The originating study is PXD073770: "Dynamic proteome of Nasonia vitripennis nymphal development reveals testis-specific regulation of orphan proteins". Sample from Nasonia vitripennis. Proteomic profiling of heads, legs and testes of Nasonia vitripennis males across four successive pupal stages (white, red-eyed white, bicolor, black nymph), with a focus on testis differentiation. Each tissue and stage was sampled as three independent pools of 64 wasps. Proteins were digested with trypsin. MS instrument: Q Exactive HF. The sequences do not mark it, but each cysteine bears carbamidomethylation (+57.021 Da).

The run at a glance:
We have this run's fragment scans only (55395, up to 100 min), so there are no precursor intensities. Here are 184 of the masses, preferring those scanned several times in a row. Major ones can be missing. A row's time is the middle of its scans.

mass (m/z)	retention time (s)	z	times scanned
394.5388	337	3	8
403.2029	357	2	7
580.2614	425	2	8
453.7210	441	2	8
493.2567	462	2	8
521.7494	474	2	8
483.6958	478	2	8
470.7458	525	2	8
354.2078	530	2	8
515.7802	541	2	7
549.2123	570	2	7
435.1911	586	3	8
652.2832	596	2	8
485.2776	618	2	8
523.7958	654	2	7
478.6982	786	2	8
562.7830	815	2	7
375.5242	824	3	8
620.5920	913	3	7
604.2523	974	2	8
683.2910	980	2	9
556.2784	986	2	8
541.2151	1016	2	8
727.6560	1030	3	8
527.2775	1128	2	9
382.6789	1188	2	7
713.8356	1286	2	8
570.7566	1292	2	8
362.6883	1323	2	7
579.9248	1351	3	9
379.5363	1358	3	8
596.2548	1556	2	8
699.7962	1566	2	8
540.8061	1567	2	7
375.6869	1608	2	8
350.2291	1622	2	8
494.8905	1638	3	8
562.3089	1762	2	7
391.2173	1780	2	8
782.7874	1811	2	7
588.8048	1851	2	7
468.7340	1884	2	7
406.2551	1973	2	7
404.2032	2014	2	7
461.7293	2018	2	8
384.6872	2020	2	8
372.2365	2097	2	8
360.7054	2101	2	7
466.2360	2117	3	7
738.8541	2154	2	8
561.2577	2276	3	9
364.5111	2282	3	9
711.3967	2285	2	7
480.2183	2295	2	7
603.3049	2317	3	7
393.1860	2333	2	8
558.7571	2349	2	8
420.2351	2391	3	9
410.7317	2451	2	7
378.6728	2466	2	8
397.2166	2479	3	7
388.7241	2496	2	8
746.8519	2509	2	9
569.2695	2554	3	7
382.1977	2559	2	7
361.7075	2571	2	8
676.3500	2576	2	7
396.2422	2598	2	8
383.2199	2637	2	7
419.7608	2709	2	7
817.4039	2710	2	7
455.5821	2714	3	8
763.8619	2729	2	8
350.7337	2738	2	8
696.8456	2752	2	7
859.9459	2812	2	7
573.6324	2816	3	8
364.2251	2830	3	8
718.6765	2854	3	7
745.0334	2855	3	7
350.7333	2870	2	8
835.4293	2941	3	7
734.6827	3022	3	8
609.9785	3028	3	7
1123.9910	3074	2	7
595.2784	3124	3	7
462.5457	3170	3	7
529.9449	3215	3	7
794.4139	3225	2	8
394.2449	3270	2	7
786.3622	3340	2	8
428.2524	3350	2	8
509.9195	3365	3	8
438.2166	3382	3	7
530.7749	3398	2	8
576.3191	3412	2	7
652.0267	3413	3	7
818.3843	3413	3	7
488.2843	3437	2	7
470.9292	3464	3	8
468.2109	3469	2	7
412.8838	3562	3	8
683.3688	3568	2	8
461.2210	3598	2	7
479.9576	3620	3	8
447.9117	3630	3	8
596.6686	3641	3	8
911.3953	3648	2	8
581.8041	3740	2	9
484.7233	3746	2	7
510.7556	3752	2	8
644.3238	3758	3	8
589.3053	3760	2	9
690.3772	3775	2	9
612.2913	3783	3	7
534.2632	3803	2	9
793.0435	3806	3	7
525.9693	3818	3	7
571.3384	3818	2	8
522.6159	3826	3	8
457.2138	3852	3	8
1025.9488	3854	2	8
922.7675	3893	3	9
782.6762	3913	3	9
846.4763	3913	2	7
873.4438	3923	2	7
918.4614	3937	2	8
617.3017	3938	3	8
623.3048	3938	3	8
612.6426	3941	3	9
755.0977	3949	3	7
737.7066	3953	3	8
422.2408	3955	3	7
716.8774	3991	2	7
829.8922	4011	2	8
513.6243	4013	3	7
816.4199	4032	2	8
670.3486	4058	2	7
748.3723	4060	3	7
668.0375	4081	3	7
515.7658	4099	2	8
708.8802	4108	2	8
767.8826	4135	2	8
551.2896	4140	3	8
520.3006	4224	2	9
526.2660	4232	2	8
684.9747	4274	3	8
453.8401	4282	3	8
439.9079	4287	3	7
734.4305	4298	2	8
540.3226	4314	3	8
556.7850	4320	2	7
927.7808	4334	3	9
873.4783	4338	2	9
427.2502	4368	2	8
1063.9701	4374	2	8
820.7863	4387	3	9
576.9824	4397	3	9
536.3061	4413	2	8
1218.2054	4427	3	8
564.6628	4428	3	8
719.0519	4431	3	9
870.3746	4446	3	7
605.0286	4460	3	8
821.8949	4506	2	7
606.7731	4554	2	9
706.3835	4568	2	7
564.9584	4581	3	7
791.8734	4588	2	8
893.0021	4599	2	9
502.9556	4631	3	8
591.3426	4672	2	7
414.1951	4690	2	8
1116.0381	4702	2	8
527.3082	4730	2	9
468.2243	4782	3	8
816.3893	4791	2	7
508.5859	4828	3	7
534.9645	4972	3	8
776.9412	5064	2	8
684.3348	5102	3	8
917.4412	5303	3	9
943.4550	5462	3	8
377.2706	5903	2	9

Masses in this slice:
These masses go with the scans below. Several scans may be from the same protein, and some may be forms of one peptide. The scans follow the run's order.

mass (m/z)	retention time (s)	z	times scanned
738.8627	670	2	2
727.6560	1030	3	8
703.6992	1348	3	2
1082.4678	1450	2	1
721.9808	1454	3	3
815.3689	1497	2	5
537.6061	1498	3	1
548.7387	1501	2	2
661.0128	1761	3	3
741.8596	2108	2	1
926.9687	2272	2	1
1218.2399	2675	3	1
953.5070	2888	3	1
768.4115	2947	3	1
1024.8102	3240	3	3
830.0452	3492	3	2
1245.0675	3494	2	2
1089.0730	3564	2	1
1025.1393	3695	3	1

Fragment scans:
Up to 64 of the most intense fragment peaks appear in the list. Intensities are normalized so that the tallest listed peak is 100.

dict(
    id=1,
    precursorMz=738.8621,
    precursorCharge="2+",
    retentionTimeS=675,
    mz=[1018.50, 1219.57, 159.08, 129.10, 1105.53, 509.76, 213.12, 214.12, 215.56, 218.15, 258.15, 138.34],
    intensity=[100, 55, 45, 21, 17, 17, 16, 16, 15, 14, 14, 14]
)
Sequences that fit:
- SAVNSPTEESKEAK (90%)
Source protein: Uncharacterized protein (100119412, A0A7M7G403)
Peak assignments:
- y2, 218.15
- y9, 1018.50
- y9^2, 509.76
- y10, 1105.53
- y11, 1219.57
- b2, 159.08
- b3, 258.15
- y1-18, 129.10
- VN internal, 214.12

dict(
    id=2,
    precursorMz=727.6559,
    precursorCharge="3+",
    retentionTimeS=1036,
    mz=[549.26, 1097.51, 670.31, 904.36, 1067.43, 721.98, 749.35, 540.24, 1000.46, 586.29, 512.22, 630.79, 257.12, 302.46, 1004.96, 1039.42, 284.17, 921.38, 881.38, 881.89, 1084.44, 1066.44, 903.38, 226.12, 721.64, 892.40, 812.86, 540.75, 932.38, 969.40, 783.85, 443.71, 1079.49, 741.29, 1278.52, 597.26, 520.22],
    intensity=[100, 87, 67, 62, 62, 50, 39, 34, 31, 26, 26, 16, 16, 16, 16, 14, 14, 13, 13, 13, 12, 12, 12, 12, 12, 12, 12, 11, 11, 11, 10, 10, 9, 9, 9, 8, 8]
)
Sequences that fit:
- QGAYHGSGYYPGGHYSQSHK (99%)
Source protein: Uncharacterized protein (A0A7M7G0T6)
Peak assignments:
- y2, 284.17
- y5, 586.29
- y6, 749.35
- y7^2, 443.71
- y9, 1000.46
- y10, 1097.51
- y10^2, 549.26
- y11^2, 630.79
- y15^2, 812.86
- y16^2, 881.38
- b3, 257.12
- b9, 921.38
- b10, 1084.44
- y10-18, 1079.49
- b8-17, 741.29
- b9-18, 903.38
- b9-17, 904.36
- b10-18, 1066.44
- b13-17, 1278.52
- precursor-18^3, 721.64
- precursor-17^3, 721.98
- PGGHY internal, 512.22

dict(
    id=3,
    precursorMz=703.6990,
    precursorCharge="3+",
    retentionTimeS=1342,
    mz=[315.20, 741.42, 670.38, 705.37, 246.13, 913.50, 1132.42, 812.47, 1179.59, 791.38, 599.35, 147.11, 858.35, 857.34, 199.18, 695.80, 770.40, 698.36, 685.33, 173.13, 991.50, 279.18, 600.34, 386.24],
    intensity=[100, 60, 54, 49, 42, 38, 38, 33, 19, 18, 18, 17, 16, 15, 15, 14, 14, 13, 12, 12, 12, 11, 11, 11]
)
Sequences that fit:
- KPAEESKPAEETAAAAAAAPAK (90%)
Source protein: Uncharacterized protein (100119412, A0A7M7G403)
Peak assignments:
- y1, 147.11
- y3, 315.20
- y4, 386.24
- y7, 599.35
- y8, 670.38
- y9, 741.42
- y10, 812.47
- y11, 913.50
- b7, 770.40
- b16^2, 791.38
- b3-18, 279.18

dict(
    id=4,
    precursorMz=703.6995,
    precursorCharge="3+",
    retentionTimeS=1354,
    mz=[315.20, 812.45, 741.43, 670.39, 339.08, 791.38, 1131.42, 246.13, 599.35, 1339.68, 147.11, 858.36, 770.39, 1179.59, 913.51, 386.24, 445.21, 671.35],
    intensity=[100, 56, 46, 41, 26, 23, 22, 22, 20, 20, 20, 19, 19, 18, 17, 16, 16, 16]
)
The same precursor as scan 3 and at about the same time. Shared peaks include scan 3's y1, y3, y4, y7, y8, y9, y10 and y11.
Sequences that fit:
- KPAEESKPAEETAAAAAAAPAK (90%)
Source protein: Uncharacterized protein (100119412, A0A7M7G403)
Peak assignments:
- y1, 147.11
- y3, 315.20
- y4, 386.24
- y7, 599.35
- y8, 670.39
- y9, 741.43
- y10, 812.45
- y11, 913.51
- y15, 1339.68
- b7, 770.39
- b16^2, 791.38

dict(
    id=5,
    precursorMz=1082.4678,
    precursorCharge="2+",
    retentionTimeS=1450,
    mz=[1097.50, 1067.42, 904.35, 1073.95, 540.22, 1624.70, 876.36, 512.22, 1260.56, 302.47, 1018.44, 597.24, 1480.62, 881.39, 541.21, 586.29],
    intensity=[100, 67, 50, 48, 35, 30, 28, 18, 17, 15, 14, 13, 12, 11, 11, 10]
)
Against scan 2, the neutral mass is about 17.02 Da lighter. Shared peaks include that scan's y5, y10 and y16^2. Moved by the same mass: that scan's b9 to 904.35, b10 to 1067.42.
Sequences that fit:
- [Gln->pyro-Glu]-QGAYHGSGYYPGGHYSQSHK (90%)
Source protein: Uncharacterized protein (A0A7M7G0T6)
Peak assignments:
- y5, 586.29
- y10, 1097.50
- y11, 1260.56
- y13, 1480.62
- y15, 1624.70
- y16^2, 881.39
- b5, 540.22
- b6, 597.24
- b9, 904.35
- b10, 1067.42
- y19-17^2, 1018.44
- a5, 512.22
- precursor-17^2, 1073.95

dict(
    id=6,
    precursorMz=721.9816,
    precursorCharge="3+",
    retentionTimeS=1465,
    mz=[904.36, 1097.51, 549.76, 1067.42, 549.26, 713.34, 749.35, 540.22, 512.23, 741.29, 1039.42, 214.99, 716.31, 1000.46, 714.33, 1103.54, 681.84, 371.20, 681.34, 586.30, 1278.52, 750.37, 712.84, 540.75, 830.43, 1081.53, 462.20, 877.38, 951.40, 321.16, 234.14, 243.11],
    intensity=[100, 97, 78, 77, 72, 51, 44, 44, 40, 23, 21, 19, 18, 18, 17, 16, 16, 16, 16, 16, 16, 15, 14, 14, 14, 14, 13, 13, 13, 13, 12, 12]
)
The same neutral mass as scan 5, in a different charge state and at about the same time. Recurring here: that scan's b5, b9, b10, y5 and y10.
Sequences that fit:
- [Gln->pyro-Glu]-QGAYHGSGYYPGGHYSQSHK (90%)
Source protein: Uncharacterized protein (A0A7M7G0T6)
Peak assignments:
- y3, 371.20
- y5, 586.30
- y6, 749.35
- y9, 1000.46
- y10, 1097.51
- y10^2, 549.26
- b5, 540.22
- b8, 741.29
- b9, 904.36
- b10, 1067.42
- b13, 1278.52
- a5, 512.23
- a10, 1039.42
- precursor-17^3, 716.31
- y10^2 isotope, 549.76

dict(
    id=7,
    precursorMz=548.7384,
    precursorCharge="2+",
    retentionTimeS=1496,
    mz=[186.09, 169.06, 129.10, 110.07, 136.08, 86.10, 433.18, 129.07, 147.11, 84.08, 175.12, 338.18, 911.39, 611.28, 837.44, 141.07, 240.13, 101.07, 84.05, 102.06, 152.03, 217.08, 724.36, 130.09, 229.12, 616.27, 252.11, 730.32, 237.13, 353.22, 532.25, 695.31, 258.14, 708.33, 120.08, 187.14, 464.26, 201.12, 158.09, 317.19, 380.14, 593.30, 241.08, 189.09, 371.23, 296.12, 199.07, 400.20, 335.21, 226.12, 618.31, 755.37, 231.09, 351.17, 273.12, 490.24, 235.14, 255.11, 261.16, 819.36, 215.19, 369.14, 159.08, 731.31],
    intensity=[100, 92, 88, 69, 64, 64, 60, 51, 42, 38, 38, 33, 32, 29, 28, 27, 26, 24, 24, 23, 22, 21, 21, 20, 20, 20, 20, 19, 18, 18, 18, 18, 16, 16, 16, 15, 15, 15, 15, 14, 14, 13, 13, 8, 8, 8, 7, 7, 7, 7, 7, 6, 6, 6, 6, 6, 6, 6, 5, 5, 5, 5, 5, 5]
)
Sequences that fit:
- GQSEYVHNY (99%)
Source protein: Uncharacterized protein (A0A7M7G0T6)
Peak assignments:
- y2, 296.12
- y3, 433.18
- y4, 532.25
- y5, 695.31
- y7, 911.39
- b2, 186.09
- b3, 273.12
- b2-17, 169.06
- b3-18, 255.11
- a2, 158.09
- VHN internal, 351.17
- SEY internal, 380.14
- YVH internal, 400.20
- Imm-E-18, 84.05
- Imm-Q, 101.07
- Imm-E, 102.06
- Imm-H, 110.07
- Imm-Y, 136.08

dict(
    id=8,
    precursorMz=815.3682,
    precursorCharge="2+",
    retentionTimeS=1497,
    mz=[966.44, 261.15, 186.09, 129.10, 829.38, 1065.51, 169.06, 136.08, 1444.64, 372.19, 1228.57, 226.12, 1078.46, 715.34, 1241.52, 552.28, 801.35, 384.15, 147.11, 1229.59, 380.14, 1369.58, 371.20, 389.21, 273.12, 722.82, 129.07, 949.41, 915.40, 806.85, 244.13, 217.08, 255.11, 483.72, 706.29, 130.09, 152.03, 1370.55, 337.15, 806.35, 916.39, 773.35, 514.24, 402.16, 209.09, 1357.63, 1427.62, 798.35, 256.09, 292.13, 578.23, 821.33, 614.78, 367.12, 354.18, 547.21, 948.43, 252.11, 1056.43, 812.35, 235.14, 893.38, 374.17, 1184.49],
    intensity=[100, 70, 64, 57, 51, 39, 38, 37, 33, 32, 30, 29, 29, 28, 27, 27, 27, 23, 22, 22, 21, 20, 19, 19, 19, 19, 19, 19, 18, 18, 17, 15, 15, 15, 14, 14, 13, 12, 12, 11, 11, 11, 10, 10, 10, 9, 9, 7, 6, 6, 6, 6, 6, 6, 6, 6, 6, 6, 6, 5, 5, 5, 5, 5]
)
Compared with scan 7, the neutral mass is about 533.26 Da heavier. Recurring here: that scan's b2 and b3. Shifted by that mass: scan 7's y2 to 829.38 (y6 here), y3 to 966.44 (y7 here), y4 to 1065.51 (y8 here), y5 to 1228.57 (y9 here), y7 to 1444.64 (y11 here).
Sequences that fit:
- GQSEYVHNYYQNK (99%)
Source protein: Uncharacterized protein (A0A7M7G0T6)
Peak assignments:
- y1, 147.11
- y2, 261.15
- y3, 389.21
- y4, 552.28
- y5, 715.34
- y6, 829.38
- y7, 966.44
- y7^2, 483.72
- y8, 1065.51
- y9, 1228.57
- y9^2, 614.78
- y11, 1444.64
- y11^2, 722.82
- b2, 186.09
- b3, 273.12
- b4, 402.16
- b7, 801.35
- b8, 915.40
- b9, 1078.46
- b10, 1241.52
- b11, 1369.58
- y1-18, 129.10
- y1-17, 130.09
- y2-17, 244.13
- y3-18, 371.20
- y3-17, 372.19
- y6-17, 812.35
- y7-17, 949.41
- y11-17, 1427.62
- b2-17, 169.06
- b3-18, 255.11
- b3-17, 256.09
- b4-18, 384.15
- b5-18, 547.21
- a4, 374.17
- a7, 773.35
- precursor-18^2, 806.35
- precursor-17^2, 806.85
- SE internal, 217.08
- HN internal, 252.11
- YQ internal, 292.13
- SEY internal, 380.14
- YVHN internal, 514.24
- HNYY internal, 578.23
- Imm-Y, 136.08

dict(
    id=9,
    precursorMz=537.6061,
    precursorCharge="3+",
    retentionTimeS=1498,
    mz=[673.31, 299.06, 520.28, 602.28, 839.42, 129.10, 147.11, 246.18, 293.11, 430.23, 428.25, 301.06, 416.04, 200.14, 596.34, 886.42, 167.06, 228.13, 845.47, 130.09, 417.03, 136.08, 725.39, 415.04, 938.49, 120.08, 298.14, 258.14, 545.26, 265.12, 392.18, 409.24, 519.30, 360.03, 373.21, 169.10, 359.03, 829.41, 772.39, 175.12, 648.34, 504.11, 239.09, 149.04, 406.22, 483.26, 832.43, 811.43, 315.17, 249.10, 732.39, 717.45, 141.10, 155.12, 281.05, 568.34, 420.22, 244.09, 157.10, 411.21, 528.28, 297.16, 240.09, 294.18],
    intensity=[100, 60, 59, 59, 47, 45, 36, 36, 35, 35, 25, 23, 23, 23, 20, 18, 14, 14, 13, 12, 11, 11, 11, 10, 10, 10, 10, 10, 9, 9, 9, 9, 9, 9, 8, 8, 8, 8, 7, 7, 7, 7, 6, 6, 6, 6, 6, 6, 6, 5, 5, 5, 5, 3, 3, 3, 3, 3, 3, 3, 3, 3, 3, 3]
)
Sequences that fit:
- KEGIPAEGGVAGDGPEK (99%)
Source protein: Uncharacterized protein (100119412, A0A7M7G403)
Peak assignments:
- y1, 147.11
- y3, 373.21
- y4, 430.23
- y5, 545.26
- y6, 602.28
- y7, 673.31
- y8, 772.39
- y9, 829.41
- y10, 886.42
- b2, 258.14
- b3, 315.17
- b4, 428.25
- b6, 596.34
- b7, 725.39
- b9, 839.42
- b9^2, 420.22
- b10, 938.49
- y1-18, 129.10
- y1-17, 130.09
- b3-18, 297.16
- b3-17, 298.14
- b9-18^2, 411.21
- a6, 568.34
- a9, 811.43
- PA-28 internal, 141.10
- GV internal, 157.10
- PA internal, 169.10
- GVA internal, 228.13
- EGG internal, 244.09

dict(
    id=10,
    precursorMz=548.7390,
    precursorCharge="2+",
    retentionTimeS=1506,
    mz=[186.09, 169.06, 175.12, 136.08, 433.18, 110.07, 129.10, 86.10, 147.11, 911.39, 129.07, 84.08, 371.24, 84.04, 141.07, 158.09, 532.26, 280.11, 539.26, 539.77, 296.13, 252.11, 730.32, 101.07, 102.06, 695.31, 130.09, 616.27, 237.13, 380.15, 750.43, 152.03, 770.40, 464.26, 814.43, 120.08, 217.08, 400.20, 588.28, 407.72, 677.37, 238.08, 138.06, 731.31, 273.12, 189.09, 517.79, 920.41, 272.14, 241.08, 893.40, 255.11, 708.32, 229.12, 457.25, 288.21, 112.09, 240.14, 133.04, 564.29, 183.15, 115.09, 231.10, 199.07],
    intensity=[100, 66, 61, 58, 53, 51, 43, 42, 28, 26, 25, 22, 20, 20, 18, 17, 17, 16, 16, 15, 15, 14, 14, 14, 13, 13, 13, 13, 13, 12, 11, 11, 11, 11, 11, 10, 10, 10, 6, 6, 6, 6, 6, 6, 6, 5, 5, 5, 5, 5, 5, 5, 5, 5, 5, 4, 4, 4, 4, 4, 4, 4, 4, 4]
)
The same precursor as scan 7 and at about the same time. Shared peaks include scan 7's b2, b3, y2, y3, y4, y5 and y7.
Sequences that fit:
- GQSEYVHNY (99%)
Source protein: Uncharacterized protein (A0A7M7G0T6)
Peak assignments:
- y2, 296.13
- y3, 433.18
- y4, 532.26
- y5, 695.31
- y7, 911.39
- b2, 186.09
- b3, 273.12
- b2-17, 169.06
- b3-18, 255.11
- a2, 158.09
- SEY internal, 380.15
- YVH internal, 400.20
- Imm-E-18, 84.04
- Imm-Q, 101.07
- Imm-E, 102.06
- Imm-H, 110.07
- Imm-Y, 136.08

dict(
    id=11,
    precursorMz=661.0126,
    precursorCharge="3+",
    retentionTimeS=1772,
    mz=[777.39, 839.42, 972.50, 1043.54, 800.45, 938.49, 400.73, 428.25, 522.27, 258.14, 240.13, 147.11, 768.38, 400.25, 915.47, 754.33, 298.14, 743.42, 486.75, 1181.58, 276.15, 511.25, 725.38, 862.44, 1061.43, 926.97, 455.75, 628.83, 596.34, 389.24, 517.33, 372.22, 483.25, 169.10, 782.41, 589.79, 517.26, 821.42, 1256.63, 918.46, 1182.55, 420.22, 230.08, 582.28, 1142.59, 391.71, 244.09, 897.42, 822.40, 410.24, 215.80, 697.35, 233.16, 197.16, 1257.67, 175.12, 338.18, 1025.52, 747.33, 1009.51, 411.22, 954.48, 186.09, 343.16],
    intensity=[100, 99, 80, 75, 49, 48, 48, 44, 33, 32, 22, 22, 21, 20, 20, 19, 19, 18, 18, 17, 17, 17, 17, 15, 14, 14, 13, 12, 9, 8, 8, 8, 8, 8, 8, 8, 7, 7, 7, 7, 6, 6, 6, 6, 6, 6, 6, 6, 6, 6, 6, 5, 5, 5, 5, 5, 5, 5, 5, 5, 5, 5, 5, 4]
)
Compared with scan 9, this peptide measures about 370.22 Da heavier. The peaks in common include that scan's b2, b4, b6, b7, b9, b9^2, b10 and y1. Moved by the same mass: scan 9's y3 to 743.42 (y6 here), y4 to 800.45 (y7 here), y5 to 915.47 (y8 here), y6 to 972.50 (y9 here), y7 to 1043.54 (y10 here).
Sequences that fit:
- KEGIPAEGGVAGDGPEKIEK (99%)
Source protein: Uncharacterized protein (100119412, A0A7M7G403)
Peak assignments:
- y1, 147.11
- y2, 276.15
- y3, 389.24
- y4, 517.33
- y6, 743.42
- y6^2, 372.22
- y7, 800.45
- y7^2, 400.73
- y8, 915.47
- y9, 972.50
- y9^2, 486.75
- y10, 1043.54
- y10^2, 522.27
- y11, 1142.59
- y13, 1256.63
- y13^2, 628.83
- y16^2, 777.39
- y18^2, 862.44
- y19^2, 926.97
- b2, 258.14
- b4, 428.25
- b6, 596.34
- b7, 725.38
- b8, 782.41
- b8^2, 391.71
- b9, 839.42
- b9^2, 420.22
- b10, 938.49
- b11, 1009.51
- b13, 1181.58
- y9-18, 954.48
- y10-18, 1025.52
- y16-18^2, 768.38
- y19-17^2, 918.46
- b2-18, 240.13
- b3-17, 298.14
- b4-18, 410.24
- b4-17, 411.22
- b9-18, 821.42
- b9-17, 822.40
- b13-18^2, 582.28
- a4, 400.25
- PA internal, 169.10
- GDG internal, 230.08
- EGG internal, 244.09
- PAEGGV internal, 511.25

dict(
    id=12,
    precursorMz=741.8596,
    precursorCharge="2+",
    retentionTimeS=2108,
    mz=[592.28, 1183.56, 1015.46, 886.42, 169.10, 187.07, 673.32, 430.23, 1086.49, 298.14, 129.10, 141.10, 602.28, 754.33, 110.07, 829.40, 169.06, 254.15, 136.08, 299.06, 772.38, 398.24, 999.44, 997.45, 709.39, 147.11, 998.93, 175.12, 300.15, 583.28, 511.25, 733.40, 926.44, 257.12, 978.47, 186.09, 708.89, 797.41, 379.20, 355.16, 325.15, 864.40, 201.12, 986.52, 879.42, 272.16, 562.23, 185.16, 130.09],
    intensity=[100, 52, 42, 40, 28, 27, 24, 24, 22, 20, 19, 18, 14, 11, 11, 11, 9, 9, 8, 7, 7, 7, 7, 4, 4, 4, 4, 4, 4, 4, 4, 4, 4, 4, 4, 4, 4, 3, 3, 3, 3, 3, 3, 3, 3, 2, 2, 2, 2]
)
Relative to scan 9, the neutral mass is about 128.09 Da lighter. The peaks in common include scan 9's y1, y4, y6, y7, y8, y9 and y10. Moved by the same mass: that scan's b3 to 187.07 (b2 here), b4 to 300.15 (b3 here).
Sequences that fit:
- EGIPAEGGVAGDGPEK (99%)
Source protein: Uncharacterized protein (100119412, A0A7M7G403)
Peak assignments:
- y1, 147.11
- y4, 430.23
- y6, 602.28
- y7, 673.32
- y8, 772.38
- y9, 829.40
- y10, 886.42
- y11, 1015.46
- y12, 1086.49
- y13, 1183.56
- y13^2, 592.28
- b2, 187.07
- b3, 300.15
- y1-18, 129.10
- y1-17, 130.09
- y11-18, 997.45
- y13-18^2, 583.28
- b2-18, 169.06
- b4-18, 379.20
- a3, 272.16
- PA-28 internal, 141.10
- PA internal, 169.10
- PAE internal, 298.14
- PAEG internal, 355.16
- PAEGGV internal, 511.25

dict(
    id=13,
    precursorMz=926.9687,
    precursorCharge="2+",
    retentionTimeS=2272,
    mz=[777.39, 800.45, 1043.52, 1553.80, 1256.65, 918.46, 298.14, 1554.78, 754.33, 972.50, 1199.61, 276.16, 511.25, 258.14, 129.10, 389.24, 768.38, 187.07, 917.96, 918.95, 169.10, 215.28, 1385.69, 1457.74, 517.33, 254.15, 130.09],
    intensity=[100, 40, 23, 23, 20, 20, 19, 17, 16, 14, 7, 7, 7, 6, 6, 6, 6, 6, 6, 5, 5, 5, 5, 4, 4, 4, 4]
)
Against scan 11, this peptide measures about 128.09 Da lighter. The peaks in common include that scan's y2, y3, y4, y7, y9, y10, y13 and y16^2.
Sequences that fit:
- EGIPAEGGVAGDGPEKIEK (99%)
Source protein: Uncharacterized protein (100119412, A0A7M7G403)
Peak assignments:
- y2, 276.16
- y3, 389.24
- y4, 517.33
- y7, 800.45
- y9, 972.50
- y10, 1043.52
- y12, 1199.61
- y13, 1256.65
- y14, 1385.69
- y16, 1553.80
- y16^2, 777.39
- b2, 187.07
- y1-18, 129.10
- y1-17, 130.09
- y2-18, 258.14
- y16-18^2, 768.38
- precursor-18^2, 917.96
- precursor-17^2, 918.46
- PA internal, 169.10
- PAE internal, 298.14
- PAEGGV internal, 511.25

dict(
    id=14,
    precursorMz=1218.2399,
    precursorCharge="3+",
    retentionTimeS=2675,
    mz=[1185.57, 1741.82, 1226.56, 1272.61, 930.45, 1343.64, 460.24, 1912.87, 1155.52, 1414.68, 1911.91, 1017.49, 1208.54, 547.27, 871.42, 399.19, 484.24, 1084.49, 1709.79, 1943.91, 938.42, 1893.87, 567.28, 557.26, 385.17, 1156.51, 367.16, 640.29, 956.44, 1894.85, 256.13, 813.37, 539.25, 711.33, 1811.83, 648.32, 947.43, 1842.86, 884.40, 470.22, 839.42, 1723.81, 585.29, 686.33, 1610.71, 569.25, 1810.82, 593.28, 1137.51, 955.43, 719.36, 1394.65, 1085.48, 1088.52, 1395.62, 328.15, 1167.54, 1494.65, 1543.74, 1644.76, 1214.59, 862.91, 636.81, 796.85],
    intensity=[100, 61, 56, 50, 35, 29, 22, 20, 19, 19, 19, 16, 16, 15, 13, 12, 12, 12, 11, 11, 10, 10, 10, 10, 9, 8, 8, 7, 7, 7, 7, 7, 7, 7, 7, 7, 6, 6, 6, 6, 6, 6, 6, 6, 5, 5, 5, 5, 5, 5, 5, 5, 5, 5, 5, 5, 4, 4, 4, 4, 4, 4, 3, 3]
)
Sequences that fit:
- EEEKPAEAAEAAPASEVTTPTEAASPASPNATSPDTK (99%)
Source protein: Uncharacterized protein (100119412, A0A7M7G403)
Peak assignments:
- y4, 460.24
- y5, 547.27
- y6, 648.32
- y7, 719.36
- y9, 930.45
- y10, 1017.49
- y11, 1088.52
- y12, 1185.57
- y12^2, 593.28
- y13, 1272.61
- y13^2, 636.81
- y14, 1343.64
- y15, 1414.68
- y16, 1543.74
- y17, 1644.76
- y18, 1741.82
- y18^2, 871.42
- y19, 1842.86
- y20, 1943.91
- b7, 813.37
- b8, 884.40
- b9, 955.43
- b10, 1084.49
- b11, 1155.52
- b12, 1226.56
- b14, 1394.65
- b16, 1610.71
- b17, 1709.79
- b18, 1810.82
- b19, 1911.91
- b19^2, 956.44
- y12-18, 1167.54
- y18-18, 1723.81
- y18-17^2, 862.91
- b9-17, 938.42
- b11-18, 1137.51
- b11-18^2, 569.25
- b12-18, 1208.54
- b16-18^2, 796.85
- b19-18, 1893.87
- b19-17, 1894.85
- b19-18^2, 947.43
- PAS internal, 256.13
- PTE internal, 328.15
- PASE internal, 385.17
- PTEA internal, 399.19
- PTEAA internal, 470.22
- EEKP internal, 484.24
- PTEAAS internal, 557.26
- PASEVT internal, 585.29
- b18 isotope, 1811.83

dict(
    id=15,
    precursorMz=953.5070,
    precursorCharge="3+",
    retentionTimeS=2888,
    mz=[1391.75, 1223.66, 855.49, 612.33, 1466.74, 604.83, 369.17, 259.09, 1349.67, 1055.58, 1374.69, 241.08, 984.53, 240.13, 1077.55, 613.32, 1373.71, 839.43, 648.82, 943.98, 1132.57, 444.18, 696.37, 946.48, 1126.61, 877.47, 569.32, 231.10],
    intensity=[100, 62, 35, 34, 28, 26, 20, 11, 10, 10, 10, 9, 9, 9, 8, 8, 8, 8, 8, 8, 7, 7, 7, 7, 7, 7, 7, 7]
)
Sequences that fit:
- EEPAKKEEAAAVAAAPAPAAEPVAAAVAEK with an M+1 precursor (60%)
- other (40%)
Source protein: Uncharacterized protein (100119412, A0A7M7G403), if the peptide is right
Peak assignments:
- y9, 855.49
- y10, 984.53
- y11, 1055.58
- y12, 1126.61
- y13, 1223.66
- y13^2, 612.33
- y15, 1391.75
- y15^2, 696.37
- b2, 259.09
- b15, 1466.74
- b2-18, 241.08
- a2, 231.10
- AAP internal, 240.13
- PAAE internal, 369.17

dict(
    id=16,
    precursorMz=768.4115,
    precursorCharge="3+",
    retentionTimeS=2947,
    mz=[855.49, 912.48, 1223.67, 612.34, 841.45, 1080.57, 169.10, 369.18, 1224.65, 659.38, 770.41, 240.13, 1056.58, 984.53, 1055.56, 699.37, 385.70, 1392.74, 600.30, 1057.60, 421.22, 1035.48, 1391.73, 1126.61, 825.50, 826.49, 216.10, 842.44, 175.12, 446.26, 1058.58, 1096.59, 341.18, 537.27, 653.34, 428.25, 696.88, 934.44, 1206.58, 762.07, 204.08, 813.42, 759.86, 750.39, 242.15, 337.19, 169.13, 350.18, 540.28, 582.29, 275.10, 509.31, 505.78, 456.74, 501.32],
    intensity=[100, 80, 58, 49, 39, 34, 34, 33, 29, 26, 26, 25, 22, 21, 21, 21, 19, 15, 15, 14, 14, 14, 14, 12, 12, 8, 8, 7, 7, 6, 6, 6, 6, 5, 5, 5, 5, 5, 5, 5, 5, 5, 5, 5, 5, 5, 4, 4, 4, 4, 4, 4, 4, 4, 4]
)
Sequences that fit:
- KEEAAAVAAAPAPAAEPVAAAVAEK (99%)
Source protein: Uncharacterized protein (100119412, A0A7M7G403)
Peak assignments:
- y4, 446.26
- y7, 659.38
- y9, 855.49
- y9^2, 428.25
- y10, 984.53
- y11, 1055.56
- y12, 1126.61
- y13, 1223.67
- y13^2, 612.34
- y15, 1391.73
- b6, 600.30
- b7, 699.37
- b7^2, 350.18
- b8, 770.41
- b8^2, 385.70
- b9, 841.45
- b9^2, 421.22
- b10, 912.48
- b10^2, 456.74
- b12, 1080.57
- b2-18, 240.13
- b3-18, 369.18
- b6-18, 582.29
- b7-18^2, 341.18
- AP internal, 169.10
- AAV internal, 242.15
- APAP internal, 337.19
- PAPAAE internal, 537.27
- y15 isotope, 1392.74

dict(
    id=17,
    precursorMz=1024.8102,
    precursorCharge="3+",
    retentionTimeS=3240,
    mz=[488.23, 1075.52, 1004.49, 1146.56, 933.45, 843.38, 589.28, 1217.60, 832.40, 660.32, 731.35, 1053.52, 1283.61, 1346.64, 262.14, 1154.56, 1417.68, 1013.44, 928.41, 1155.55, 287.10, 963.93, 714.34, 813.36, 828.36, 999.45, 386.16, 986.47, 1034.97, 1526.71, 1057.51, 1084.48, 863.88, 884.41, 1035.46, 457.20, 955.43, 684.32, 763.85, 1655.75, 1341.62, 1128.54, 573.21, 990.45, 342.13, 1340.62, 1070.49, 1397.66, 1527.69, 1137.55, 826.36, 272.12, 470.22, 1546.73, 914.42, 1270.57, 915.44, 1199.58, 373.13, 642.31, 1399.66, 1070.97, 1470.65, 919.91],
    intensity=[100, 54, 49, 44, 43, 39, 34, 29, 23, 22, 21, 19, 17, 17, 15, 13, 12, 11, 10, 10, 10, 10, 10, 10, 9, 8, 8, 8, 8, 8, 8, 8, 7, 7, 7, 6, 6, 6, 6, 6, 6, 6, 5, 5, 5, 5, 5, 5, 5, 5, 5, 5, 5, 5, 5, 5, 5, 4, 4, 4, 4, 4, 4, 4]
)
Sequences that fit:
- NGDVAKEEPLTEGGEEAEAAAATTAATPEDK (99%)
Source protein: Uncharacterized protein (100119412, A0A7M7G403)
Peak assignments:
- y2, 262.14
- y4, 488.23
- y5, 589.28
- y6, 660.32
- y7, 731.35
- y8, 832.40
- y9, 933.45
- y10, 1004.49
- y11, 1075.52
- y12, 1146.56
- y13, 1217.60
- y14, 1346.64
- y15, 1417.68
- y16, 1546.73
- b3, 287.10
- b4, 386.16
- b5, 457.20
- b7, 714.34
- b8, 843.38
- b10, 1053.52
- b11, 1154.56
- b12, 1283.61
- b12^2, 642.31
- b13, 1340.62
- b14, 1397.66
- b15^2, 763.85
- b16, 1655.75
- b16^2, 828.36
- b17^2, 863.88
- b18^2, 928.41
- b19^2, 963.93
- b20^2, 999.45
- b21^2, 1034.97
- b22^2, 1070.49
- b28^2, 1341.62
- y4-18, 470.22
- y9-18, 915.44
- y11-18, 1057.51
- y12-18, 1128.54
- y13-18, 1199.58
- y15-18, 1399.66
- b8-17, 826.36
- b11-17, 1137.55
- b18-17^2, 919.91
- b20-18^2, 990.45
- GDV internal, 272.12
- PED internal, 342.13

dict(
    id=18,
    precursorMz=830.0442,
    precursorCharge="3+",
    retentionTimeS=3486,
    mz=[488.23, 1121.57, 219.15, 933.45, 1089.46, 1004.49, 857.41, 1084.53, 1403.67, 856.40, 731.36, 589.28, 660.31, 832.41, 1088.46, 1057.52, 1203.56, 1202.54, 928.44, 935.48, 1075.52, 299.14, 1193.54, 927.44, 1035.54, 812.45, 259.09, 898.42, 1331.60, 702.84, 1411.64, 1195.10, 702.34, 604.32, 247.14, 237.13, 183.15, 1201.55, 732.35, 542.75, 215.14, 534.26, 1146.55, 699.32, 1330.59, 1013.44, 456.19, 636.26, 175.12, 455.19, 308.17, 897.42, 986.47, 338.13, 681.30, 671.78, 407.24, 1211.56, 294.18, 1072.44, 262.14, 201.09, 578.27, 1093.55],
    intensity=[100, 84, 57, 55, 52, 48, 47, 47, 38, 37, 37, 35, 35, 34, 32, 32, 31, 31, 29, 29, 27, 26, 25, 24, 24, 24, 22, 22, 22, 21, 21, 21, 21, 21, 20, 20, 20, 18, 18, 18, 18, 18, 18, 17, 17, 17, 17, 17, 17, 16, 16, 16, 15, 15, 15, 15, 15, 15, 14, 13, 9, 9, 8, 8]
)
Against scan 17, this peptide measures about 584.30 Da lighter. Recurring here: that scan's y5, y6, y7, y8, y9, y10, y11 and y12. Shifted by that mass: that scan's b8 to 259.09 (b2 here), b12 to 699.32 (b6 here).
Sequences that fit:
- EEPLTEGGEEAEAAAATTAATPEDK (99%)
Source protein: Uncharacterized protein (100119412, A0A7M7G403)
Peak assignments:
- y2, 262.14
- y4, 488.23
- y5, 589.28
- y6, 660.31
- y7, 731.36
- y8, 832.41
- y9, 933.45
- y10, 1004.49
- y11, 1075.52
- y12, 1146.55
- b2, 259.09
- b6, 699.32
- y10-18, 986.47
- y11-18, 1057.52
- b3-18, 338.13
- b6-18, 681.30

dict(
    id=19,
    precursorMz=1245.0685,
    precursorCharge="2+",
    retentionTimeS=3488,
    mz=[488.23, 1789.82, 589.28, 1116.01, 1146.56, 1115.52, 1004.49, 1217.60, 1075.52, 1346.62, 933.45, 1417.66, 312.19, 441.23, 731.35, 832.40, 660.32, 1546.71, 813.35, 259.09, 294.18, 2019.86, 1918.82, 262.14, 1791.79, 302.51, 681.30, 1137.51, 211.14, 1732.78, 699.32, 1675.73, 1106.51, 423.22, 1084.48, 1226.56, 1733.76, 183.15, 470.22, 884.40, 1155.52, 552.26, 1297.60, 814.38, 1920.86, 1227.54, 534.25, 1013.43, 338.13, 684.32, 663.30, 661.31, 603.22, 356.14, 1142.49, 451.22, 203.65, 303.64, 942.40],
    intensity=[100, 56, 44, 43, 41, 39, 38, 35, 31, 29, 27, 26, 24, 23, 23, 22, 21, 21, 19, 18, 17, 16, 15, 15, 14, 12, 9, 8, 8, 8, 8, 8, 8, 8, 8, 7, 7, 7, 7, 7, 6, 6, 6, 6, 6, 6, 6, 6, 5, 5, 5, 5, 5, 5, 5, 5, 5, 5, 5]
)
Sequences that fit:
- EEPLTEGGEEAEAAAATTAATPEDK with an M+1 precursor (99%)
Source protein: Uncharacterized protein (100119412, A0A7M7G403)
Peak assignments:
- y2, 262.14
- y4, 488.23
- y5, 589.28
- y6, 660.32
- y7, 731.35
- y8, 832.40
- y9, 933.45
- y10, 1004.49
- y11, 1075.52
- y12, 1146.56
- y13, 1217.60
- y14, 1346.62
- y15, 1417.66
- y16, 1546.71
- y17, 1675.73
- y18, 1732.78
- y19, 1789.82
- y20, 1918.82
- y21, 2019.86
- y23^2, 1115.52
- b2, 259.09
- b3, 356.14
- b6, 699.32
- b8, 813.35
- b9, 942.40
- b11, 1142.49
- y4-18, 470.22
- y8-18, 814.38
- y23-18^2, 1106.51
- b3-18, 338.13
- b4-18, 451.22
- b5-18, 552.26
- b6-18, 681.30
- PL-28 internal, 183.15
- PL internal, 211.14
- PLT-18 internal, 294.18
- PLT internal, 312.19
- EPLT internal, 441.23

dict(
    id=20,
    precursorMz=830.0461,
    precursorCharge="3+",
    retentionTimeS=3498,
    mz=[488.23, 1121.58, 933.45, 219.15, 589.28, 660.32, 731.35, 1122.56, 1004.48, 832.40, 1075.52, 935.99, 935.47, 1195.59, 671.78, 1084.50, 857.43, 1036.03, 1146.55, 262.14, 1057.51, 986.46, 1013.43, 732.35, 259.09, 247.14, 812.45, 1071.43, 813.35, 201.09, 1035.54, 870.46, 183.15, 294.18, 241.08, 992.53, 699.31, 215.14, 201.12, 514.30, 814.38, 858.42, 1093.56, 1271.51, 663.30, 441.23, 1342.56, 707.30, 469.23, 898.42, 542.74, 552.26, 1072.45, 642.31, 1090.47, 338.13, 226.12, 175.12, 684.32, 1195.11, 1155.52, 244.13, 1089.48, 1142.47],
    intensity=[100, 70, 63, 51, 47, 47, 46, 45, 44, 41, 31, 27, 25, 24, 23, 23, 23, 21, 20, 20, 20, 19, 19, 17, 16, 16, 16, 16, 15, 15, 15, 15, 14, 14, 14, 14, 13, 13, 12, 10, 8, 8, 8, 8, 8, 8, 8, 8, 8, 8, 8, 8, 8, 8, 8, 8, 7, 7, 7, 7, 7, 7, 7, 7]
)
The same precursor as scan 18 and at about the same time. The peaks in common include that scan's y5, y6, y7, y8, y9, y10, y11 and y12.
Sequences that fit:
- EEPLTEGGEEAEAAAATTAATPEDK (99%)
Source protein: Uncharacterized protein (100119412, A0A7M7G403)
Peak assignments:
- y2, 262.14
- y4, 488.23
- y5, 589.28
- y6, 660.32
- y7, 731.35
- y8, 832.40
- y9, 933.45
- y10, 1004.48
- y11, 1075.52
- y12, 1146.55
- b2, 259.09
- b4, 469.23
- b6, 699.31
- b10, 1071.43
- b11, 1142.47
- b12, 1271.51
- b13, 1342.56
- y2-18, 244.13
- y6-18, 642.31
- y8-18, 814.38
- y10-18, 986.46
- y11-18, 1057.51
- b2-18, 241.08
- b3-18, 338.13
- b5-18, 552.26
- a4, 441.23
- EA internal, 201.09
- LT internal, 215.14

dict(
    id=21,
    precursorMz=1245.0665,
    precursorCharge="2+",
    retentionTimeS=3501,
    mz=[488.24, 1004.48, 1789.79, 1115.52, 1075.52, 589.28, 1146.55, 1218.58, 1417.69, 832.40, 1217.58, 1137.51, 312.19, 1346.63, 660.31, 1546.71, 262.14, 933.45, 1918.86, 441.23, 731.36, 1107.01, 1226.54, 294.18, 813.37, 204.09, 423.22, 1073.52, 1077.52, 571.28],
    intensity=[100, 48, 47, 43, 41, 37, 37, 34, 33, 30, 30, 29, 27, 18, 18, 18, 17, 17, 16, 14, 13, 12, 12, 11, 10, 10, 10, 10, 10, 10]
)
Sequences that fit:
- EEPLTEGGEEAEAAAATTAATPEDK with an M+1 precursor (99%)
Source protein: Uncharacterized protein (100119412, A0A7M7G403)
Peak assignments:
- y2, 262.14
- y4, 488.24
- y5, 589.28
- y6, 660.31
- y7, 731.36
- y8, 832.40
- y9, 933.45
- y10, 1004.48
- y11, 1075.52
- y12, 1146.55
- y13, 1217.58
- y14, 1346.63
- y15, 1417.69
- y16, 1546.71
- y19, 1789.79
- y20, 1918.86
- y23^2, 1115.52
- b8, 813.37
- y5-18, 571.28
- y23-17^2, 1107.01
- PLT-18 internal, 294.18
- PLT internal, 312.19
- EPLT internal, 441.23
- y13 isotope, 1218.58

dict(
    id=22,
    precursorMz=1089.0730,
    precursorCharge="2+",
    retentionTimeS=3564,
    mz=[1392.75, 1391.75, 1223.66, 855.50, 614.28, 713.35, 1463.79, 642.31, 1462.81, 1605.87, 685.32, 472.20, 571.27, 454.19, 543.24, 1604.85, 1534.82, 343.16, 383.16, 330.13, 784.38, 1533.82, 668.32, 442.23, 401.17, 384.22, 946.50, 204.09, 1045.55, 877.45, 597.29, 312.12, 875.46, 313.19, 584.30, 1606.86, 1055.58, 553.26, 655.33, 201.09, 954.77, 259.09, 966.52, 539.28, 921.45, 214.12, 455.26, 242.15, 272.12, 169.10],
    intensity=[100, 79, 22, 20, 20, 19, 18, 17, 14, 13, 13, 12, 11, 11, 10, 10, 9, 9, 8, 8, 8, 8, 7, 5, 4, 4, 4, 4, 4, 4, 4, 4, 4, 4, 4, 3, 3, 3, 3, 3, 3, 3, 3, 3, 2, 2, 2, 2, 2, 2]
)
Sequences that fit:
- EEAAAVAAAPAPAAEPVAAAVAEK with an M+2 precursor (90%)
Source protein: Uncharacterized protein (100119412, A0A7M7G403)
Peak assignments:
- y9, 855.50
- y11, 1055.58
- y13, 1223.66
- y15, 1391.75
- y16, 1462.81
- y17, 1533.82
- y18, 1604.85
- b2, 259.09
- b3, 330.13
- b4, 401.17
- b5, 472.20
- b6, 571.27
- b7, 642.31
- b8, 713.35
- b9, 784.38
- y10-18, 966.52
- b3-18, 312.12
- b4-18, 383.16
- b5-18, 454.19
- b6-18, 553.26
- AP internal, 169.10
- EA internal, 201.09
- AAA internal, 214.12
- AAV internal, 242.15
- EAA internal, 272.12
- AAAV internal, 313.19
- EAAA internal, 343.16
- y15 isotope, 1392.75
- y17 isotope, 1534.82

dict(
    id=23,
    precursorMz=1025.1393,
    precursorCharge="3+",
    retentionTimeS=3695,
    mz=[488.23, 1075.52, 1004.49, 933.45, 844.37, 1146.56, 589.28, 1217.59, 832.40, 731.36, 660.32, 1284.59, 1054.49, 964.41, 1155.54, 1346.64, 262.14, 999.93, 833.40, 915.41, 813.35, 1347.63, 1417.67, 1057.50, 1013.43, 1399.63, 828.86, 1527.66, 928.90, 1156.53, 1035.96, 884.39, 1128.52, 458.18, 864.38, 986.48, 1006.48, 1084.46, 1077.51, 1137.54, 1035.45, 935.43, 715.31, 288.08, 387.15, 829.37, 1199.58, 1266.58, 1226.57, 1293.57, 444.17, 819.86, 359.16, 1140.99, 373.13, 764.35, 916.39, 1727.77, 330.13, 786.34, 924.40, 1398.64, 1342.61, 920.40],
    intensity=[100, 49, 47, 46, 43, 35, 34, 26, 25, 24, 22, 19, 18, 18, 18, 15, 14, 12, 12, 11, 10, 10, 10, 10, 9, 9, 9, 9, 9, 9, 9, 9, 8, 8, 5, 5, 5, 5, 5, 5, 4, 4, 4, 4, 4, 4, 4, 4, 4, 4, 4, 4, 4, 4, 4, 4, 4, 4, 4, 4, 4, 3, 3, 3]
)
Compared with scan 17, the neutral mass is about 0.99 Da heavier. Recurring here: that scan's y8, y9, y10, y11, y12, y13, y14 and y15. Shifted by that mass: that scan's b3 to 288.08, b4 to 387.15, b5 to 458.18, b7 to 715.31, b8 to 844.37.
Sequences that fit:
- N[Deamidated]GDVAKEEPLTEGGEEAEAAAATTAATPEDK (98%)
Source protein: Uncharacterized protein (100119412, A0A7M7G403)
Peak assignments:
- y2, 262.14
- y4, 488.23
- y5, 589.28
- y6, 660.32
- y7, 731.36
- y8, 832.40
- y9, 933.45
- y10, 1004.49
- y11, 1075.52
- y12, 1146.56
- y13, 1217.59
- y14, 1346.64
- y15, 1417.67
- b3, 288.08
- b4, 387.15
- b5, 458.18
- b7, 715.31
- b8, 844.37
- b10, 1054.49
- b11, 1155.54
- b12, 1284.59
- b14, 1398.64
- b15, 1527.66
- b15^2, 764.35
- b16^2, 828.86
- b17, 1727.77
- b17^2, 864.38
- b18^2, 928.90
- b19^2, 964.41
- b20^2, 999.93
- b21^2, 1035.45
- b27^2, 1293.57
- y10-18, 986.48
- y11-18, 1057.50
- y13-18, 1199.58
- y17-18^2, 829.37
- b9-17, 924.40
- b11-18, 1137.54
- b12-18, 1266.58
- b16-18^2, 819.86
- b18-17^2, 920.40
- a4, 359.16
- EEA internal, 330.13
- EGGE internal, 373.13
- b21^2 isotope, 1035.96

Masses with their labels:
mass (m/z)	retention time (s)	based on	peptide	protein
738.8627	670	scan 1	SAVNSPTEESKEAK	Uncharacterized protein (A0A7M7G403)
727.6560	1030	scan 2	QGAYHGSGYYPGGHYSQSHK	Uncharacterized protein (A0A7M7G0T6)
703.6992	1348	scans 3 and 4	KPAEESKPAEETAAAAAAAPAK	Uncharacterized protein (A0A7M7G403)
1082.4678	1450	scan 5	[Gln->pyro-Glu]-QGAYHGSGYYPGGHYSQSHK	Uncharacterized protein (A0A7M7G0T6)
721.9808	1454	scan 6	[Gln->pyro-Glu]-QGAYHGSGYYPGGHYSQSHK	Uncharacterized protein (A0A7M7G0T6)
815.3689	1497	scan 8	GQSEYVHNYYQNK	Uncharacterized protein (A0A7M7G0T6)
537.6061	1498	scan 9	KEGIPAEGGVAGDGPEK	Uncharacterized protein (A0A7M7G403)
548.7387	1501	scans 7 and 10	GQSEYVHNY	Uncharacterized protein (A0A7M7G0T6)
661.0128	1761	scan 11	KEGIPAEGGVAGDGPEKIEK	Uncharacterized protein (A0A7M7G403)
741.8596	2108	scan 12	EGIPAEGGVAGDGPEK	Uncharacterized protein (A0A7M7G403)
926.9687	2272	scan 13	EGIPAEGGVAGDGPEKIEK	Uncharacterized protein (A0A7M7G403)
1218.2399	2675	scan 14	EEEKPAEAAEAAPASEVTTPTEAASPASPNATSPDTK	Uncharacterized protein (A0A7M7G403)
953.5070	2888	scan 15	EEPAKKEEAAAVAAAPAPAAEPVAAAVAEK with an M+1 precursor (uncertain)	Uncharacterized protein (A0A7M7G403), if the peptide is right
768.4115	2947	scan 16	KEEAAAVAAAPAPAAEPVAAAVAEK	Uncharacterized protein (A0A7M7G403)
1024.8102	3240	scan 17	NGDVAKEEPLTEGGEEAEAAAATTAATPEDK	Uncharacterized protein (A0A7M7G403)
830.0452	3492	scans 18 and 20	EEPLTEGGEEAEAAAATTAATPEDK	Uncharacterized protein (A0A7M7G403)
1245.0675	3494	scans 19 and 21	EEPLTEGGEEAEAAAATTAATPEDK with an M+1 precursor	Uncharacterized protein (A0A7M7G403)
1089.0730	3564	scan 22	EEAAAVAAAPAPAAEPVAAAVAEK with an M+2 precursor	Uncharacterized protein (A0A7M7G403)
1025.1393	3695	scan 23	N[Deamidated]GDVAKEEPLTEGGEEAEAAAATTAATPEDK	Uncharacterized protein (A0A7M7G403)

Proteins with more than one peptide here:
- Scans 1, 3, 4, 9, 11, 12, 13, 14, 16, 17, 18, 19, 20, 21, 22 and 23: 11 peptides of Uncharacterized protein (100119412, A0A7M7G403). These scans cover residues 18-37, 105-141, 176-220, 224-245 and 251-275 of its 740 residues. Scan 15 may belong here too.
- Scans 2, 5, 6, 7, 8 and 10: 3 peptides of Uncharacterized protein (A0A7M7G0T6). These scans cover residues 793-825 of its 877 residues.